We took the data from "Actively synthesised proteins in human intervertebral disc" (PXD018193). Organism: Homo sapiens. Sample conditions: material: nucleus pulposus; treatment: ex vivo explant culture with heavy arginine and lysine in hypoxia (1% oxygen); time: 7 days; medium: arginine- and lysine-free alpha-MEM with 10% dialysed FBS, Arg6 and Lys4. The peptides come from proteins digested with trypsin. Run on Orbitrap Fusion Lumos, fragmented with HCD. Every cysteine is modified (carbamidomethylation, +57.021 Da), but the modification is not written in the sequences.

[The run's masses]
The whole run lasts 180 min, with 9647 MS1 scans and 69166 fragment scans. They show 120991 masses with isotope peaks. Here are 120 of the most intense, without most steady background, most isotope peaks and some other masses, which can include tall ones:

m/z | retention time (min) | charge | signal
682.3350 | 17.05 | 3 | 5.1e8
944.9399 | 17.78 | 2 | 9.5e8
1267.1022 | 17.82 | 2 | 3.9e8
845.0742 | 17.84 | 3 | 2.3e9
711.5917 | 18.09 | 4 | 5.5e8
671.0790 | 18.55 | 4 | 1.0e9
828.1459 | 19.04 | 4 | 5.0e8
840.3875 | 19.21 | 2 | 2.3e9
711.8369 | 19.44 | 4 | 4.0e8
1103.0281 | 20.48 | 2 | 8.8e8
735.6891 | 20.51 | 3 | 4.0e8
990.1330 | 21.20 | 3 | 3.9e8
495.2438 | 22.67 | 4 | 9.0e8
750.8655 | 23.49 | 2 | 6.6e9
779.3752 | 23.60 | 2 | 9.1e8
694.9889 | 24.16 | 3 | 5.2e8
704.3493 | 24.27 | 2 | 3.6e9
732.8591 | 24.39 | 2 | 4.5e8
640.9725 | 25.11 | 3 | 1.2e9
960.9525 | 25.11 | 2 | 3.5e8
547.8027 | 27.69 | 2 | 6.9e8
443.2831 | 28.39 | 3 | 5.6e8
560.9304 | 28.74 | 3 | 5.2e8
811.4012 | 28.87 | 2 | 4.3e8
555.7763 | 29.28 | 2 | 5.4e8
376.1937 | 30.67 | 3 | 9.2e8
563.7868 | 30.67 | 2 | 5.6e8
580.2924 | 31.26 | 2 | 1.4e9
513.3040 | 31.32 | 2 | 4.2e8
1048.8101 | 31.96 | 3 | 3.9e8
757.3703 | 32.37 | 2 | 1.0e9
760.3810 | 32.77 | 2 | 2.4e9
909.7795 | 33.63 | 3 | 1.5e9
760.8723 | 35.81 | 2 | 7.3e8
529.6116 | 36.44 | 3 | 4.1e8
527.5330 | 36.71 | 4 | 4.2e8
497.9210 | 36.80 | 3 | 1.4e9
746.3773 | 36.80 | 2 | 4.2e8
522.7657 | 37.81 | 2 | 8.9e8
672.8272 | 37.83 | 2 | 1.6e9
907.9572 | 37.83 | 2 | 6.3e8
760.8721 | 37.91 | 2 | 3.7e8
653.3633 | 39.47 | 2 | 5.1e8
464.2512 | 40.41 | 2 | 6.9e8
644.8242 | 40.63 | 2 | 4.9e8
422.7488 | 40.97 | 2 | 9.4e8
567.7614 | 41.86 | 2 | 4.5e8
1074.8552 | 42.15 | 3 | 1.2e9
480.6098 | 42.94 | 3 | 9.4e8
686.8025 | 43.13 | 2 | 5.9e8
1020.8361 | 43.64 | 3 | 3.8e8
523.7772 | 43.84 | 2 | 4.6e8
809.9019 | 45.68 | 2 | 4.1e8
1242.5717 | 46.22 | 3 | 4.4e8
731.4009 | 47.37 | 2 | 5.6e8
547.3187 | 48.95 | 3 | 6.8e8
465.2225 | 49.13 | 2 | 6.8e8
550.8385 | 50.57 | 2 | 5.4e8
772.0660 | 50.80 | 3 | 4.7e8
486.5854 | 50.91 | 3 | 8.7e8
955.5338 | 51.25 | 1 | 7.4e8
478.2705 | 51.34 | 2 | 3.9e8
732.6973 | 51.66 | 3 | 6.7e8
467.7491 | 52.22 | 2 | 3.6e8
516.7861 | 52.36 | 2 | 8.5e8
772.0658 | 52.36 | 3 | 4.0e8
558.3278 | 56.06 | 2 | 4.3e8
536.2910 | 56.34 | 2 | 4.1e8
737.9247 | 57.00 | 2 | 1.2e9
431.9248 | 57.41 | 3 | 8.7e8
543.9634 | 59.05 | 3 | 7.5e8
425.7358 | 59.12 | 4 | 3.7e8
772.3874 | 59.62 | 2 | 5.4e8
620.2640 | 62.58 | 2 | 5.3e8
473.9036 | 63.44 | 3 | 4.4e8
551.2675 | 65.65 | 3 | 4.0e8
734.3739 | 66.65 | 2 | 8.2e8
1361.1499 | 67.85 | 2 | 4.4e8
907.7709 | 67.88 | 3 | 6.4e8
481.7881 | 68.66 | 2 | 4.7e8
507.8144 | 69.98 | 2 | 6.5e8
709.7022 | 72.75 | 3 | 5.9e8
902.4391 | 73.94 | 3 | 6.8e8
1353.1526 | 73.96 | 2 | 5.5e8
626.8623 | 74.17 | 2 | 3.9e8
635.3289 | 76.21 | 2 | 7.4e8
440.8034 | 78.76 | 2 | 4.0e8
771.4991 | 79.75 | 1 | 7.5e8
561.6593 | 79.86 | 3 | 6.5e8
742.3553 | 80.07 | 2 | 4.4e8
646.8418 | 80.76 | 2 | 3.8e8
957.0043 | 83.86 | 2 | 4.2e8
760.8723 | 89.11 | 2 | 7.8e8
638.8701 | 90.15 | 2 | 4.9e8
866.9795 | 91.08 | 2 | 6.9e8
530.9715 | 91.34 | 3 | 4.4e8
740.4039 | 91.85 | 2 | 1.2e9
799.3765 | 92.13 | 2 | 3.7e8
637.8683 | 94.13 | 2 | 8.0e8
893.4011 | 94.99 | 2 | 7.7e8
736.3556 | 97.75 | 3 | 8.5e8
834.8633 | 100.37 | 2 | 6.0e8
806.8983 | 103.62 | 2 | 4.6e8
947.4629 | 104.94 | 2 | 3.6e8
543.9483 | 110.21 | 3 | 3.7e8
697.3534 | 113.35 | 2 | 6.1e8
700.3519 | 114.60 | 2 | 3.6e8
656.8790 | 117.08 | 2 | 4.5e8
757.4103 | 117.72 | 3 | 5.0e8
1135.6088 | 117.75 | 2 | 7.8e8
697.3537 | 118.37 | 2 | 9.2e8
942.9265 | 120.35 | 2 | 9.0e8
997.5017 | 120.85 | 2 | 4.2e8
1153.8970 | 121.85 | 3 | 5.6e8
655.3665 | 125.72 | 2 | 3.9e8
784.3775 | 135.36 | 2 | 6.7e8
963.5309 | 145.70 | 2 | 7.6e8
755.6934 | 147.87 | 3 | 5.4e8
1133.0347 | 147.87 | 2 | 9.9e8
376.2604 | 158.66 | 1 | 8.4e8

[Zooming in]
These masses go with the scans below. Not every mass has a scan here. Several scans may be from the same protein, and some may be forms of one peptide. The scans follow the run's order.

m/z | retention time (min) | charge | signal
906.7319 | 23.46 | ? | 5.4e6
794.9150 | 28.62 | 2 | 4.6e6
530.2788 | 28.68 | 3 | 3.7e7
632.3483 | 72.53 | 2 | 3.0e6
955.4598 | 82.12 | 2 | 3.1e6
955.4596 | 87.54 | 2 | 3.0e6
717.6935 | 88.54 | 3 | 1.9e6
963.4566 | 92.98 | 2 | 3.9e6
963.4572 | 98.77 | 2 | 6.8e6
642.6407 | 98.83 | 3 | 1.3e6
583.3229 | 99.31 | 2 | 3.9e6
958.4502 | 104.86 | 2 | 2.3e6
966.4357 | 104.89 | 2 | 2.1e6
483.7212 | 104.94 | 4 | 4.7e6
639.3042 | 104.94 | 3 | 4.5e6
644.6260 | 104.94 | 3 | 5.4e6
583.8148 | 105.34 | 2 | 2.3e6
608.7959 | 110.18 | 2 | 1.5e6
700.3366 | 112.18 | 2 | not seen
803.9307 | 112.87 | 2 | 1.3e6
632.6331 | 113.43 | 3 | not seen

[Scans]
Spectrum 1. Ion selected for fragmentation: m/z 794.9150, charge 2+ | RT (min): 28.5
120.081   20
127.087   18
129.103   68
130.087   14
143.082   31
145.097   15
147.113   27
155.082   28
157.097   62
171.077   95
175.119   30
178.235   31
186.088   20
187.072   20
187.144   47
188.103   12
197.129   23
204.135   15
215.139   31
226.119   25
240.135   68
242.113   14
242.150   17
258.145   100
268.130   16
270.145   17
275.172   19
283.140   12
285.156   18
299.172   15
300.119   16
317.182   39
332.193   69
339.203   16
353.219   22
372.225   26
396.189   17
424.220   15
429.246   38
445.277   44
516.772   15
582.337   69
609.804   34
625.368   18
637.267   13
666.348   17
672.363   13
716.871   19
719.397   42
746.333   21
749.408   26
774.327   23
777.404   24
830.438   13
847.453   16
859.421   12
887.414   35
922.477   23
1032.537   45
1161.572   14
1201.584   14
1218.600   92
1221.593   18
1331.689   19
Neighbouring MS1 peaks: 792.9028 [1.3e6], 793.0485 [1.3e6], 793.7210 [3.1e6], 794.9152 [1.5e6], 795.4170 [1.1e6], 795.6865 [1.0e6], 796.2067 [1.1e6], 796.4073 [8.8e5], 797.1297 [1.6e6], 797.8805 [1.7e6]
Best candidate: [+43.0058]-LTIGEGQQHHLGGAK [probable]
From: Fibrinogen gamma chain (FGG, P02679)
Annotated peaks: 129.103 = a1 | 130.087 = y1-NH3 | 147.113 = y1 | 157.097 = b1 | 186.088 = internal-GQ | 187.072 = internal-GE | 187.144 = internal-TI-CO | 197.129 = internal-TI-H2O | 215.139 = internal-TI | 240.135 = b2-H2O | 258.145 = b2 | 275.172 = y3 | 299.172 = internal-LGGA | 332.193 = y4 | 353.219 = b3-H2O | 445.277 = y5 | 516.772 = y10++ | 582.337 = y6 | 609.804 = y12++ | 666.348 = y13++ | 716.871 = y14++ | 719.397 = y7 | 847.453 = y8 | 1032.537 = y10 | 1161.572 = y11 | 1201.584 = y12-NH3 | 1218.600 = y12 | 1331.689 = y13

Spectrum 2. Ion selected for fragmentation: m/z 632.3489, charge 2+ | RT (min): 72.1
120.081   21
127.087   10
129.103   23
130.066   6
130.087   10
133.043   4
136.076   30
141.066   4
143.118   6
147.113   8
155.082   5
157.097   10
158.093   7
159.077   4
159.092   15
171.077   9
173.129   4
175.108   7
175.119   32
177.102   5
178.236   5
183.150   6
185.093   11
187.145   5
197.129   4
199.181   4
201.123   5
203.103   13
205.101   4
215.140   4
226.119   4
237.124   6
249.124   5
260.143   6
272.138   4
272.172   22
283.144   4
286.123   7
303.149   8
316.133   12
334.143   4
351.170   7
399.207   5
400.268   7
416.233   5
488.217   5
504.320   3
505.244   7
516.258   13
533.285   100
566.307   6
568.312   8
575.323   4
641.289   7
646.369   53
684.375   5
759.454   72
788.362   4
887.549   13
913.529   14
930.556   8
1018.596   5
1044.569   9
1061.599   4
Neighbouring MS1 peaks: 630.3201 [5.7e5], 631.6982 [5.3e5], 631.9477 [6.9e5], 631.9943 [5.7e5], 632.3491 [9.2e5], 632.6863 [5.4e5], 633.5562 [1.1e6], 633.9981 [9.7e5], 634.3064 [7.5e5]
Best candidate: TTMK[+43.0058]IIPFNR [probable]
From: Fibrinogen gamma chain (FGG, P02679)
Annotated peaks: 120.081 = immonium F | 158.093 = y1-NH3 | 175.108 = a2 | 175.119 = y1 | 185.093 = b2-H2O | 203.103 = b2 | 272.138 = y2-NH3 | 303.149 = internal-MK[+43.0058] | 316.133 = b3-H2O | 334.143 = b3 | 416.233 = internal-MK[+43.0058]I | 488.217 = b4-NH3 | 505.244 = b4 | 516.258 = y4-NH3 | 533.285 = y4 | 646.369 = y5 | 759.454 = y6 | 913.529 = y7-NH3 | 930.556 = y7 | 1044.569 = y8-NH3 | 1061.599 = y8

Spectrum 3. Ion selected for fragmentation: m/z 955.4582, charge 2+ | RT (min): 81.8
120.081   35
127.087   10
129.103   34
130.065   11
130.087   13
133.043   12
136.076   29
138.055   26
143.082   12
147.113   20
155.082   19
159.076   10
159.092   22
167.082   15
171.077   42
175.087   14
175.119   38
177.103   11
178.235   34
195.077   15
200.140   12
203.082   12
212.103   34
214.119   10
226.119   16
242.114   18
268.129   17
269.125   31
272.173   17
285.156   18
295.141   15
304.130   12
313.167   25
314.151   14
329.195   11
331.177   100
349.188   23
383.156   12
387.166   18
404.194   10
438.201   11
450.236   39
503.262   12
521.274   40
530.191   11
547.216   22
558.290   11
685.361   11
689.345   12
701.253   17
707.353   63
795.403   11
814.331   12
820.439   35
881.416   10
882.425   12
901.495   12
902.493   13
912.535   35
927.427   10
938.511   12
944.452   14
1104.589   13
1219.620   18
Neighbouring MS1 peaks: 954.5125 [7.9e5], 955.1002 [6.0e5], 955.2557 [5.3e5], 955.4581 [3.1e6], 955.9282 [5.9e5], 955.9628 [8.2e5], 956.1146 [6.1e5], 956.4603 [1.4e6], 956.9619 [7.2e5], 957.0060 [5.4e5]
Best candidate: ASTPNGYDNGIIWATW[+15.9949]K [probable]
From: Fibrinogen gamma chain (FGG, P02679)
Annotated peaks: 129.103 = y1-H2O | 130.087 = y1-NH3 | 136.076 = immonium Y | 147.113 = y1 | 159.076 = b2 | 159.092 = immonium W | 242.114 = b3-H2O | 269.125 = internal-PNG | 285.156 = internal-NGI | 331.177 = y2-H2O | 349.188 = y2 | 450.236 = y3 | 503.262 = y4-H2O | 521.274 = y4 | 547.216 = internal-PNGYD | 689.345 = y5-H2O | 707.353 = y5 | 820.439 = y6 | 1104.589 = y9 | 1219.620 = y10

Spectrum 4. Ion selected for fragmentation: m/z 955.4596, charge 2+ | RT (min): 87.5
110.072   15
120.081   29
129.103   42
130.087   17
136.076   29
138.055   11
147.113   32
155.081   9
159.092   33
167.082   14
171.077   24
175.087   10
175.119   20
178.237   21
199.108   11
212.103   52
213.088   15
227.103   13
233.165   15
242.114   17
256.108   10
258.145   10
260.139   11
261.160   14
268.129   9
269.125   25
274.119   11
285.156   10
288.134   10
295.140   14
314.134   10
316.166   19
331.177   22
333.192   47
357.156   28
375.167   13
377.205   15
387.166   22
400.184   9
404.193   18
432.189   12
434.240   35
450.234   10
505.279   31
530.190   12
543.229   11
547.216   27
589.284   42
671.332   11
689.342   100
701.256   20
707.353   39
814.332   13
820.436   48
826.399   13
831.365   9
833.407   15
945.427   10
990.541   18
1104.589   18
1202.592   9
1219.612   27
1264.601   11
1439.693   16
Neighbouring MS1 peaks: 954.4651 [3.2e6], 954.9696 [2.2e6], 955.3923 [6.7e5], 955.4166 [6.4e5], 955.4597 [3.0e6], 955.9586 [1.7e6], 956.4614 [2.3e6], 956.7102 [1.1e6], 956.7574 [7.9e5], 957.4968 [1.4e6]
The same precursor as scan 3, but 6 min later. A modification may sit on another residue here, which would move the fragments between the two sites. Shared peaks include scan 3's y1, y5, y6, y9 and y10.
Best candidate: ASTPNGYDNGIIW[+15.9949]ATWK [favoured]
From: Fibrinogen gamma chain (FGG, P02679), if the peptide is right
Annotated peaks: 129.103 = y1-H2O | 130.087 = y1-NH3 | 136.076 = immonium Y | 147.113 = y1 | 159.092 = immonium W | 199.108 = internal-TP | 212.103 = internal-PN | 242.114 = b3-H2O | 260.139 = internal-TW-CO | 269.125 = internal-PNG | 274.119 = internal-W[+15.9949]A | 285.156 = internal-NGI | 288.134 = internal-TW | 316.166 = y2-NH3 | 333.192 = y2 | 357.156 = internal-W[+15.9949]AT-H2O | 375.167 = internal-W[+15.9949]AT | 400.184 = internal-STPN | 432.189 = internal-PNGY | 434.240 = y3 | 505.279 = y4 | 547.216 = internal-PNGYD | 689.342 = y5-H2O | 707.353 = y5 | 820.436 = y6 | 990.541 = y8 | 1104.589 = y9 | 1202.592 = y10-NH3 | 1219.612 = y10 | 1439.693 = y12

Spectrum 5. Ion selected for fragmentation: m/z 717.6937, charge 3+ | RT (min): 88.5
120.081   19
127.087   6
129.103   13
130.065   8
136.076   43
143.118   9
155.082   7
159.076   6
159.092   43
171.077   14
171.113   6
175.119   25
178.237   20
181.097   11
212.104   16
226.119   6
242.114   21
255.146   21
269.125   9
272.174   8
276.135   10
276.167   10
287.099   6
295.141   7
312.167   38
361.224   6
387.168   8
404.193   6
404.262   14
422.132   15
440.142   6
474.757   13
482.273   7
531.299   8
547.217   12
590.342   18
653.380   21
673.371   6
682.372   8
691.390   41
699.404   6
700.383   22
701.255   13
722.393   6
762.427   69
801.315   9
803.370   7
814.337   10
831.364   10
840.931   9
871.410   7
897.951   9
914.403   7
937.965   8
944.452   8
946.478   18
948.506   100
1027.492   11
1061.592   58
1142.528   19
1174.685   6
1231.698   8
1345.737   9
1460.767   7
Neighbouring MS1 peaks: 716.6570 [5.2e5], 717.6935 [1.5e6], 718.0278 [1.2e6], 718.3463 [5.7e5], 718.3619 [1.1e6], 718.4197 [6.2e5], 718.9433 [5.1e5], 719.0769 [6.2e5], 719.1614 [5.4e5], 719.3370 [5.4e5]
Relative to scan 3, this peptide measures about 241.16 Da heavier. Shared peaks include scan 3's b2. Moved by the same mass: that scan's y2 to 590.342 (y4 here), y3 to 691.390 (y5 here), y4 to 762.427 (y6 here), y5 to 948.506 (y7 here), y6 to 1061.592 (y8 here).
Best candidate: ASTPNGYDNGIIWATWKTR [secure]
From: Fibrinogen gamma chain (FGG, P02679)
Annotated peaks: 136.076 = immonium Y | 143.118 = internal-GI-CO | 159.076 = b2 | 159.092 = immonium W | 171.113 = internal-GI | 175.119 = y1 | 212.104 = internal-PN | 242.114 = b3-H2O | 269.125 = internal-PNG | 276.167 = y2 | 287.099 = internal-DNG | 404.262 = y3 | 474.757 = y7++ | 531.299 = y8++ | 547.217 = internal-PNGYD | 590.342 = y4 | 673.371 = y11++ | 691.390 = y5 | 762.427 = y6 | 840.931 = y14++ | 897.951 = y15++ | 937.965 = y16-NH3++ | 946.478 = y16++ | 948.506 = y7 | 1061.592 = y8 | 1174.685 = y9 | 1231.698 = y10 | 1345.737 = y11 | 1460.767 = y12

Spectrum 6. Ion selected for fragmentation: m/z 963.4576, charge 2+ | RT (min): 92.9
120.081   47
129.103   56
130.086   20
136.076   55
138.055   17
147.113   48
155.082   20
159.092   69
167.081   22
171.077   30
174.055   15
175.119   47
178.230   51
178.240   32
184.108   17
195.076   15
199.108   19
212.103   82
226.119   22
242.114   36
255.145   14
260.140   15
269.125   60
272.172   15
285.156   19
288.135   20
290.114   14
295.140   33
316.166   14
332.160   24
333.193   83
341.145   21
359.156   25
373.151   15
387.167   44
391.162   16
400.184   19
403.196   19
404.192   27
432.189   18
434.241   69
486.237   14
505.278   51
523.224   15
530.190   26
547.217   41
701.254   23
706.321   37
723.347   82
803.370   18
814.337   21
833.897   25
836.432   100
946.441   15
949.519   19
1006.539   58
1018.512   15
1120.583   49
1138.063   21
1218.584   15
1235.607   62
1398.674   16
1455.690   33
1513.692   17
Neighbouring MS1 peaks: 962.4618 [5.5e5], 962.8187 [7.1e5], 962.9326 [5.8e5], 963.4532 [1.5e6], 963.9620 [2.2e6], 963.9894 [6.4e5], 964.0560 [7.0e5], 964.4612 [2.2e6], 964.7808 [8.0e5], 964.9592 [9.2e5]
Compared with scan 3, this peptide measures about 16.00 Da heavier. Recurring here: that scan's y1. Shifted by that mass: that scan's y5 to 723.347, y6 to 836.432, y9 to 1120.583, y10 to 1235.607.
Best candidate: ASTPNGYDNGIIW[+31.9898]ATWK [probable]
From: Fibrinogen gamma chain (FGG, P02679)
Annotated peaks: 129.103 = y1-H2O | 130.086 = y1-NH3 | 136.076 = immonium Y | 147.113 = y1 | 159.092 = immonium W | 184.108 = internal-PN-CO | 199.108 = internal-TP | 212.103 = internal-PN | 242.114 = b3-H2O | 260.140 = internal-TW-CO | 269.125 = internal-PNG | 285.156 = internal-NGI | 288.135 = internal-TW | 290.114 = internal-W[+31.9898]A | 316.166 = y2-NH3 | 332.160 = internal-IW[+31.9898] | 333.193 = y2 | 373.151 = internal-W[+31.9898]AT-H2O | 391.162 = internal-W[+31.9898]AT | 400.184 = internal-STPN | 403.196 = internal-IW[+31.9898]A | 432.189 = internal-PNGY | 434.241 = y3 | 505.278 = y4 | 547.217 = internal-PNGYD | 706.321 = y5-NH3 | 723.347 = y5 | 833.897 = y14++ | 836.432 = y6 | 949.519 = y7 | 1006.539 = y8 | 1120.583 = y9 | 1218.584 = y10-NH3 | 1235.607 = y10 | 1398.674 = y11 | 1455.690 = y12

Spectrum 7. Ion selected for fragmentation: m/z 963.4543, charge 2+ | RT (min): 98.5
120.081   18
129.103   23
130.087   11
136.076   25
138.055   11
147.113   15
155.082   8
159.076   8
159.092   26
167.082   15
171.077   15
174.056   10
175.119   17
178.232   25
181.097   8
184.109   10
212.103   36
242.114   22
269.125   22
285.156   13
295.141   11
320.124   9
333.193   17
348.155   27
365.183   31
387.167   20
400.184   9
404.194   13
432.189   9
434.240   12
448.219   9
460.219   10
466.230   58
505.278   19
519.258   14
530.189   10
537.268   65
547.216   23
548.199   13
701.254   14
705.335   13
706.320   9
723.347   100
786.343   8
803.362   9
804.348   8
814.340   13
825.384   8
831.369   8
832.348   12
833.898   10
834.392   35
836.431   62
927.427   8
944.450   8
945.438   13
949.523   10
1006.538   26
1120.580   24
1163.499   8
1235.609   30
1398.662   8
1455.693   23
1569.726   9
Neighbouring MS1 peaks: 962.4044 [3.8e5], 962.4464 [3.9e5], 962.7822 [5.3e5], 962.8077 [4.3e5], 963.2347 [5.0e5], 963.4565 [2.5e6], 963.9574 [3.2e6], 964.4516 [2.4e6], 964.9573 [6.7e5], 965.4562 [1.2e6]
Same precursor as scan 6, but 6 min later. A modification may sit on another residue here, which would move the fragments between the two sites. Recurring here: that scan's y6, y7, y8, y9, y10, y11, y12 and y14++.
Best candidate: ASTPNGYDNGIIWATW[+31.9898]K [probable]
From: Fibrinogen gamma chain (FGG, P02679)
Annotated peaks: 129.103 = y1-H2O | 130.087 = y1-NH3 | 136.076 = immonium Y | 147.113 = y1 | 159.076 = b2 | 159.092 = immonium W | 184.109 = internal-PN-CO | 212.103 = internal-PN | 242.114 = b3-H2O | 269.125 = internal-PNG | 285.156 = internal-NGI | 320.124 = internal-TW[+31.9898] | 348.155 = y2-NH3 | 365.183 = y2 | 400.184 = internal-STPN | 432.189 = internal-PNGY | 448.219 = y3-H2O | 466.230 = y3 | 519.258 = y4-H2O | 537.268 = y4 | 547.216 = internal-PNGYD | 705.335 = y5-H2O | 706.320 = y5-NH3 | 723.347 = y5 | 825.384 = y14-NH3++ | 833.898 = y14++ | 836.431 = y6 | 949.523 = y7 | 1006.538 = y8 | 1120.580 = y9 | 1235.609 = y10 | 1398.662 = y11 | 1455.693 = y12 | 1569.726 = y13

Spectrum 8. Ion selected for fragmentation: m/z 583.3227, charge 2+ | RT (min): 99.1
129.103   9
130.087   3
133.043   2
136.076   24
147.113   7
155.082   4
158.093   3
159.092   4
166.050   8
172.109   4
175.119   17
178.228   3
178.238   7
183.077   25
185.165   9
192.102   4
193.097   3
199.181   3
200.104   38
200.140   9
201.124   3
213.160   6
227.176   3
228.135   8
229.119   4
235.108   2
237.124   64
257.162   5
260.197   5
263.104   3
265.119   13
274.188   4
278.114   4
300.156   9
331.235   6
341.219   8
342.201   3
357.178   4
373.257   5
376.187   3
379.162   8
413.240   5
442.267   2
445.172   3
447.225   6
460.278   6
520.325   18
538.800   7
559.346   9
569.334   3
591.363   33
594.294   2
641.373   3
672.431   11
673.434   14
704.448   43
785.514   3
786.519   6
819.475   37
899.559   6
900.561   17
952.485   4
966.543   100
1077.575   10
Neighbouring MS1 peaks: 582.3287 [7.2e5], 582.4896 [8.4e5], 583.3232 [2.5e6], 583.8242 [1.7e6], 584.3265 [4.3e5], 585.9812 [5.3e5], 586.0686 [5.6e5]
Best candidate: AQFDLAFVVR [secure]
From: Procollagen-lysine,2-oxoglutarate 5-dioxygenase 1 (PLOD1, Q02809)
Annotated peaks: 158.093 = y1-NH3 | 172.109 = a2 | 175.119 = y1 | 183.077 = b2-NH3 | 200.104 = b2 | 201.124 = internal-DL-CO | 229.119 = internal-DL | 235.108 = internal-FD-CO | 257.162 = y2-NH3 | 263.104 = internal-FD | 274.188 = y2 | 300.156 = internal-DLA | 373.257 = y3 | 376.187 = internal-FDL | 445.172 = b4-NH3 | 447.225 = internal-FDLA | 520.325 = y4 | 538.800 = y9-H2O++ | 591.363 = y5 | 704.448 = y6 | 819.475 = y7 | 966.543 = y8 | 1077.575 = y9-NH3

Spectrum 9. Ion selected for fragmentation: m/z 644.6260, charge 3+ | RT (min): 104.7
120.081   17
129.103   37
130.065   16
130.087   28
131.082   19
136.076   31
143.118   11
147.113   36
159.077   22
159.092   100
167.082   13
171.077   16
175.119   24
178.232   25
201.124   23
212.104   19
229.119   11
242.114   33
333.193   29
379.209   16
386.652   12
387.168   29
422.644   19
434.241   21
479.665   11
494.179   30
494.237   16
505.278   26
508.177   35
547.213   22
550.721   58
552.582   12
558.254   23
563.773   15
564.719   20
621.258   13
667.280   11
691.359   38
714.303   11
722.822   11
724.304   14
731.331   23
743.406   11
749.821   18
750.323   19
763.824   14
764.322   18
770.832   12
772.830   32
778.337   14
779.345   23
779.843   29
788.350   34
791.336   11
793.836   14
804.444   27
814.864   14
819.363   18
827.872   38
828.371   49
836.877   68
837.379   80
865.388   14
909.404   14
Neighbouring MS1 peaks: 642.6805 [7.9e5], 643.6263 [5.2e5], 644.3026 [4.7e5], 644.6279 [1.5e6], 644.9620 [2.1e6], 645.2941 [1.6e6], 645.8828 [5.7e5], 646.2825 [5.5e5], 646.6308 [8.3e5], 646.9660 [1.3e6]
Against scan 6, the neutral mass is about 5.96 Da heavier. Shared peaks include that scan's y1, y2, y3 and y4. Shifted by that mass, divided by the ion's charge: that scan's y14++ to 836.877.
Best candidate: ASTPNGYDNGIIWATWK + a calcium ion in place of two protons (+37.947 Da) (site open) [probable]
From: Fibrinogen gamma chain (FGG, P02679)
Annotated peaks: 129.103 = y1-H2O | 130.087 = y1-NH3 | 131.082 = a2 | 136.076 = immonium Y | 147.113 = y1 | 159.077 = b2 | 159.092 = immonium W | 212.104 = internal-PN | 242.114 = b3-H2O | 333.193 = y2 | 434.241 = y3 | 505.278 = y4 | 558.254 = y14+++ | 691.359 = y5 | 722.822 = y12-NH3++ | 731.331 = y12++ | 779.345 = y13-H2O++ | 779.843 = y13-NH3++ | 788.350 = y13++ | 804.444 = y6 | 827.872 = y14-H2O++ | 828.371 = y14-NH3++ | 836.877 = y14++ | 837.379 = y14++ iso1

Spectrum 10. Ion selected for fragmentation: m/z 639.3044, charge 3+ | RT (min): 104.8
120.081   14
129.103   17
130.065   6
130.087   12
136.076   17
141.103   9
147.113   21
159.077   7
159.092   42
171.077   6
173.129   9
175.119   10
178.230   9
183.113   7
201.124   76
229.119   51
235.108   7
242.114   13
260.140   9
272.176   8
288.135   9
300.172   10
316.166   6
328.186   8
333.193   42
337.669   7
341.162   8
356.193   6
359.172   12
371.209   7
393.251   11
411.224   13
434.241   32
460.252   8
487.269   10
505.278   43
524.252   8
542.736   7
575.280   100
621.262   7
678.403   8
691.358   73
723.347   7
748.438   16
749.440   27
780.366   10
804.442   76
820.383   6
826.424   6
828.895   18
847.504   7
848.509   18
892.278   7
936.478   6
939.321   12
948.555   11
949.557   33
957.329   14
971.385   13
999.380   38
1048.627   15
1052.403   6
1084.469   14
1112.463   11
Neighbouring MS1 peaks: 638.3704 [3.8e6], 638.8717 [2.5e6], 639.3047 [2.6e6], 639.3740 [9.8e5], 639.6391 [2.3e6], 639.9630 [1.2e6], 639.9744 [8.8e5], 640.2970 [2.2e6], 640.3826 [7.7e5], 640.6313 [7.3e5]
Relative to scan 7, the neutral mass is about 10.00 Da lighter. Recurring here: scan 7's b2 and y1. Moved by the same mass, divided by the ion's charge: that scan's y14++ to 828.895.
Best candidate: ASTPNGYDNGIIWATWK with a sodium ion in place of a proton (+21.982 Da); the site is not settled [probable]
From: Fibrinogen gamma chain (FGG, P02679)
Annotated peaks: 129.103 = y1-H2O | 130.087 = y1-NH3 | 136.076 = immonium Y | 147.113 = y1 | 159.077 = b2 | 159.092 = immonium W | 242.114 = b3-H2O | 260.140 = internal-TW-CO | 272.176 = internal-IW-CO | 288.135 = internal-TW | 300.172 = internal-IW | 316.166 = y2-NH3 | 333.193 = y2 | 337.669 = y5-NH3++ | 341.162 = internal-WAT-H2O | 359.172 = internal-WAT | 371.209 = internal-IWA | 434.241 = y3 | 487.269 = y4-H2O | 505.278 = y4 | 691.358 = y5 | 723.347 = y12++ | 780.366 = y13++ | 804.442 = y6 | 820.383 = y14-NH3++ | 828.895 = y14++ | 971.385 = a10 | 999.380 = b10 | 1084.469 = a11 | 1112.463 = b11

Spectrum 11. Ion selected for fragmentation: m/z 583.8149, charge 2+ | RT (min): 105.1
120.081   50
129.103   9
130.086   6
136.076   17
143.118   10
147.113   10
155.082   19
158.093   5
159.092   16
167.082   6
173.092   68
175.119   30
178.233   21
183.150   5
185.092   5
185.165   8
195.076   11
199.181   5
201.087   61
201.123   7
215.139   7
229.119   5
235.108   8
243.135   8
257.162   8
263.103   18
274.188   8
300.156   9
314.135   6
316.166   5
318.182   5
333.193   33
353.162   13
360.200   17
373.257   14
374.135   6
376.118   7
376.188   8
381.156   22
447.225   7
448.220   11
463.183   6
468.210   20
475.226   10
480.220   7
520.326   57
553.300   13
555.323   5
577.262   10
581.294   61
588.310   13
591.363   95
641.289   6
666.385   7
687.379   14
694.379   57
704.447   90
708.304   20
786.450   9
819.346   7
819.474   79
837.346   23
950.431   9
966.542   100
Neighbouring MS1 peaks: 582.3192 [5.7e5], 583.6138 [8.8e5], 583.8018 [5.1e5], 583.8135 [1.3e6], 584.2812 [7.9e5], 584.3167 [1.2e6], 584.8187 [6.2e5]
Relative to scan 8, the neutral mass is about 0.98 Da heavier. The peaks in common include scan 8's y1, y2, y3, y4, y5, y6, y7 and y8. Shifted by that mass: that scan's b2 to 201.087.
Best candidate: AQ[+0.9840]FDLAFVVR [secure]
From: Procollagen-lysine,2-oxoglutarate 5-dioxygenase 1 (PLOD1, Q02809)
Annotated peaks: 120.081 = immonium F | 158.093 = y1-NH3 | 173.092 = a2 | 175.119 = y1 | 201.087 = b2 | 201.123 = internal-DL-CO | 229.119 = internal-DL | 235.108 = internal-FD-CO | 257.162 = y2-NH3 | 263.103 = internal-FD | 274.188 = y2 | 300.156 = internal-DLA | 318.182 = internal-AFV | 373.257 = y3 | 376.188 = internal-FDL | 447.225 = internal-FDLA | 463.183 = b4 | 520.326 = y4 | 591.363 = y5 | 704.447 = y6 | 819.474 = y7 | 966.542 = y8

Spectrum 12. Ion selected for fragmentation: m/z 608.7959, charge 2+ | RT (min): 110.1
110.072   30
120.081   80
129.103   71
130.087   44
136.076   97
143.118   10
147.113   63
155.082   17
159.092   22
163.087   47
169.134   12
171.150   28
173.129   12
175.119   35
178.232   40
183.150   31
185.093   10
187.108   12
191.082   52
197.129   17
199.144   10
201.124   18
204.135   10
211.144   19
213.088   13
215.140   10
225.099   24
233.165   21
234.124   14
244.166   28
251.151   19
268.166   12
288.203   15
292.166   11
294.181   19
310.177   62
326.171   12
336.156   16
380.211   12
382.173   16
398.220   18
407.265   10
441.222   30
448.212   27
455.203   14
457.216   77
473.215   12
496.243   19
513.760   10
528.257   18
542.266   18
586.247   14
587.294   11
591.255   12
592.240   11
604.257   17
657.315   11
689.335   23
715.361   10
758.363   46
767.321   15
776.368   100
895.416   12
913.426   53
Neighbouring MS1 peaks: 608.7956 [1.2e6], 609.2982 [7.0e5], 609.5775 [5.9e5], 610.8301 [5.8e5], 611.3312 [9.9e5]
Best candidate: [+43.0058]-FLHSFTMYK [probable]
From: Tumor necrosis factor receptor superfamily member 11B (TNFRSF11B, O00300)
Annotated peaks: 110.072 = immonium H | 120.081 = immonium F | 129.103 = y1-H2O | 130.087 = y1-NH3 | 136.076 = immonium Y | 147.113 = y1 | 163.087 = a1 | 191.082 = b1 | 225.099 = internal-HS | 251.151 = internal-LH | 292.166 = y2-H2O | 310.177 = y2 | 336.156 = internal-SFT | 441.222 = b3 | 448.212 = y7-H2O++ | 457.216 = y7++ | 473.215 = internal-HSFT | 513.760 = y8++ | 528.257 = b4 | 542.266 = y4 | 657.315 = b5-H2O | 689.335 = y5 | 758.363 = b6-H2O | 776.368 = b6 | 895.416 = y7-H2O | 913.426 = y7

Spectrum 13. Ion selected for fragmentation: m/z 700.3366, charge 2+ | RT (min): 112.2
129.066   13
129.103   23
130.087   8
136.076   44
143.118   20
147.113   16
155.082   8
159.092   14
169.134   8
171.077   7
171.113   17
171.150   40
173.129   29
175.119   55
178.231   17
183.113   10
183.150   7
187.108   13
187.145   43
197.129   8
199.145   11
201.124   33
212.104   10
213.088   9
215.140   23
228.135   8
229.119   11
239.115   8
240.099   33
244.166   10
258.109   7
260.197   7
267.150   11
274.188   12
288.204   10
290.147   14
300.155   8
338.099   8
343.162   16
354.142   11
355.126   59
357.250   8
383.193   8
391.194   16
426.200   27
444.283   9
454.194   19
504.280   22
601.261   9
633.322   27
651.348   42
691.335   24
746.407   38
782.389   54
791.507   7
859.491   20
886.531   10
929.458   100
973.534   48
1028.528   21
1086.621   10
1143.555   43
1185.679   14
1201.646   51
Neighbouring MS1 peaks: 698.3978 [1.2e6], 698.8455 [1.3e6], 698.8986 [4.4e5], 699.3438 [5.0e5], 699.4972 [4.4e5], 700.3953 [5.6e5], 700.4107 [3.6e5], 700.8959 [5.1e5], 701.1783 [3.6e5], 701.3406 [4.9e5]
Best candidate: QQDVFMFLTN[+0.9840]R [secure]
From: Procollagen-lysine,2-oxoglutarate 5-dioxygenase 1 (PLOD1, Q02809)
Annotated peaks: 175.119 = y1 | 239.115 = b2-H2O | 240.099 = b2-NH3 | 290.147 = y2 | 343.162 = internal-QDV | 354.142 = b3-H2O | 355.126 = b3-NH3 | 391.194 = y3 | 454.194 = b4-NH3 | 504.280 = y4 | 601.261 = b5-NH3 | 651.348 = y5 | 691.335 = p-H2O++ | 782.389 = y6 | 929.458 = y7 | 1028.528 = y8 | 1143.555 = y9

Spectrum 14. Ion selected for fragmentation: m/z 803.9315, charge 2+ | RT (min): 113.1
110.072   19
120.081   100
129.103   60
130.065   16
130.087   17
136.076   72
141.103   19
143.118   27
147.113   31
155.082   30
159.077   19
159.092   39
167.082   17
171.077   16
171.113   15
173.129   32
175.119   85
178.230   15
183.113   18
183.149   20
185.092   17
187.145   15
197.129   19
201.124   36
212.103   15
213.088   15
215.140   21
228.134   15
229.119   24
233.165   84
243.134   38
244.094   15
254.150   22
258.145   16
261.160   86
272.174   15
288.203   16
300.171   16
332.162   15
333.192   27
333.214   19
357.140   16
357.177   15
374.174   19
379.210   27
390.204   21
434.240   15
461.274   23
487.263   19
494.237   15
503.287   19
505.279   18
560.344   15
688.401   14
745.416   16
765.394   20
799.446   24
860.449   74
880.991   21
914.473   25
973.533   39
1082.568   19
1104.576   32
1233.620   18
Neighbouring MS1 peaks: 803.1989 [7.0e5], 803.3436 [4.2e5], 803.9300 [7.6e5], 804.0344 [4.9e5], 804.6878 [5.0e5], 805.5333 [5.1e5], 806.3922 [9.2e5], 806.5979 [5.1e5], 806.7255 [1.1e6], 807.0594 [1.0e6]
Best candidate: LFLEMIGN[+0.9840]QVQSVK [probable]
From: Tumor necrosis factor receptor superfamily member 11B (TNFRSF11B, O00300)
Annotated peaks: 120.081 = immonium F | 129.103 = y1-H2O | 130.087 = y1-NH3 | 147.113 = y1 | 233.165 = a2 | 261.160 = b2 | 333.214 = y3 | 374.174 = internal-LEM | 390.204 = internal-FLE | 461.274 = y4 | 487.263 = internal-LEMI | 503.287 = b4 | 560.344 = y5 | 688.401 = y6 | 860.449 = y8 | 973.533 = y9 | 1104.576 = y10 | 1233.620 = y11

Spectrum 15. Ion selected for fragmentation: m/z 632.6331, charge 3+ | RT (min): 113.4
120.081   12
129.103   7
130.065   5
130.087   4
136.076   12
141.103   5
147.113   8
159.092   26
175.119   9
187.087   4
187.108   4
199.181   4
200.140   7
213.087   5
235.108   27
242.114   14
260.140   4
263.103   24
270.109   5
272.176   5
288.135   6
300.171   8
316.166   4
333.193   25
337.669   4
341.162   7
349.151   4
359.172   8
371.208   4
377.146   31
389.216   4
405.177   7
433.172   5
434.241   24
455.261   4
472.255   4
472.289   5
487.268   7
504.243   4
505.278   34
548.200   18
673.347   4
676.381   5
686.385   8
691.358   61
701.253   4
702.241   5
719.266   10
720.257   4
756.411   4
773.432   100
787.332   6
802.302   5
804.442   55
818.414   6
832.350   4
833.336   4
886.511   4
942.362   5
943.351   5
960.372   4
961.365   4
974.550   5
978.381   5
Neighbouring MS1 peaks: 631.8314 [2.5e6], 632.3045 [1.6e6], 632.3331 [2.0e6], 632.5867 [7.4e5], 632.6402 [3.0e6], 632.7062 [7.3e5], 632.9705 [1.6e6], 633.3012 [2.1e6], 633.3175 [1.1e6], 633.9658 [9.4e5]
Relative to scan 10, this peptide measures about 20.01 Da lighter. The peaks in common include scan 10's y1, y2, y3, y4, y5 and y6.
Best candidate: ASTPN[+0.9840]GYDN[+0.9840]GIIWATWK [favoured]
From: Fibrinogen gamma chain (FGG, P02679), if the peptide is right
Annotated peaks: 129.103 = y1-H2O | 130.087 = y1-NH3 | 136.076 = immonium Y | 147.113 = y1 | 159.092 = immonium W | 213.087 = internal-PN[+0.9840] | 242.114 = b3-H2O | 260.140 = internal-TW-CO | 270.109 = internal-PN[+0.9840]G | 272.176 = internal-IW-CO | 288.135 = internal-TW | 300.171 = internal-IW | 316.166 = y2-NH3 | 333.193 = y2 | 337.669 = y5-NH3++ | 341.162 = internal-WAT-H2O | 359.172 = internal-WAT | 371.208 = internal-IWA | 433.172 = internal-PN[+0.9840]GY | 434.241 = y3 | 472.255 = internal-IWAT | 487.268 = y4-H2O | 505.278 = y4 | 548.200 = internal-PN[+0.9840]GYD | 673.347 = y5-H2O | 691.358 = y5 | 804.442 = y6 | 974.550 = y8

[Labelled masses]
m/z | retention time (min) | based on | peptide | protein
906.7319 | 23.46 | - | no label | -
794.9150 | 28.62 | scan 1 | [+43.0058]-LTIGEGQQHHLGGAK | FGG
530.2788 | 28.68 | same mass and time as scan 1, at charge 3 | [+43.0058]-LTIGEGQQHHLGGAK | FGG
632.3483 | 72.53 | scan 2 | TTMK[+43.0058]IIPFNR | FGG
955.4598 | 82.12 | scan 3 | ASTPNGYDNGIIWATW[+15.9949]K | FGG
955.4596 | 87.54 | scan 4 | ASTPNGYDNGIIW[+15.9949]ATWK (uncertain) | FGG, if the peptide is right
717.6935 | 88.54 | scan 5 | ASTPNGYDNGIIWATWKTR | FGG
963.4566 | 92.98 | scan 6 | ASTPNGYDNGIIW[+31.9898]ATWK | FGG
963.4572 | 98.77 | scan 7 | ASTPNGYDNGIIWATW[+31.9898]K | FGG
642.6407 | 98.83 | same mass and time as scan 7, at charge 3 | ASTPNGYDNGIIWATW[+31.9898]K | FGG
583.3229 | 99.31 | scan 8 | AQFDLAFVVR | PLOD1
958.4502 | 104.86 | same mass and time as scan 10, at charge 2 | ASTPNGYDNGIIWATWK plus a sodium ion in place of a proton (+21.982 Da), site not determined | FGG
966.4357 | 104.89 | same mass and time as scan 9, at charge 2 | ASTPNGYDNGIIWATWK with a calcium ion in place of two protons (+37.947 Da) (unlocalised) | FGG
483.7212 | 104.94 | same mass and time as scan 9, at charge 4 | ASTPNGYDNGIIWATWK and a calcium ion in place of two protons (+37.947 Da), position not fixed by the fragments | FGG
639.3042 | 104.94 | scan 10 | ASTPNGYDNGIIWATWK with a sodium ion in place of a proton (+21.982 Da); the site is not settled | FGG
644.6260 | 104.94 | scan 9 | ASTPNGYDNGIIWATWK and a calcium ion in place of two protons (+37.947 Da), position not fixed by the fragments | FGG
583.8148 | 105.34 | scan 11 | AQ[+0.9840]FDLAFVVR | PLOD1
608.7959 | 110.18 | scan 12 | [+43.0058]-FLHSFTMYK | TNFRSF11B
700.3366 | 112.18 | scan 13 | QQDVFMFLTN[+0.9840]R | PLOD1
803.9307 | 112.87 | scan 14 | LFLEMIGN[+0.9840]QVQSVK | TNFRSF11B
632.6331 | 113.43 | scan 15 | ASTPN[+0.9840]GYDN[+0.9840]GIIWATWK (uncertain) | FGG, if the peptide is right

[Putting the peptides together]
- Scans 1, 2, 3, 5, 6, 7, 9 and 10: 4 peptides of Fibrinogen gamma chain (FGG, P02679). These scans cover residues 383-401 and 408-432 of its 453 residues. Scans 4 and 15 may belong here too.
- Scans 8, 11 and 13: 2 peptides of Procollagen-lysine,2-oxoglutarate 5-dioxygenase 1 (PLOD1, Q02809). These scans cover residues 489-499 and 635-644 of its 727 residues.
- Scans 12 and 14: 2 peptides of Tumor necrosis factor receptor superfamily member 11B (TNFRSF11B, O00300). These scans cover residues 371-379 and 384-397 of its 401 residues.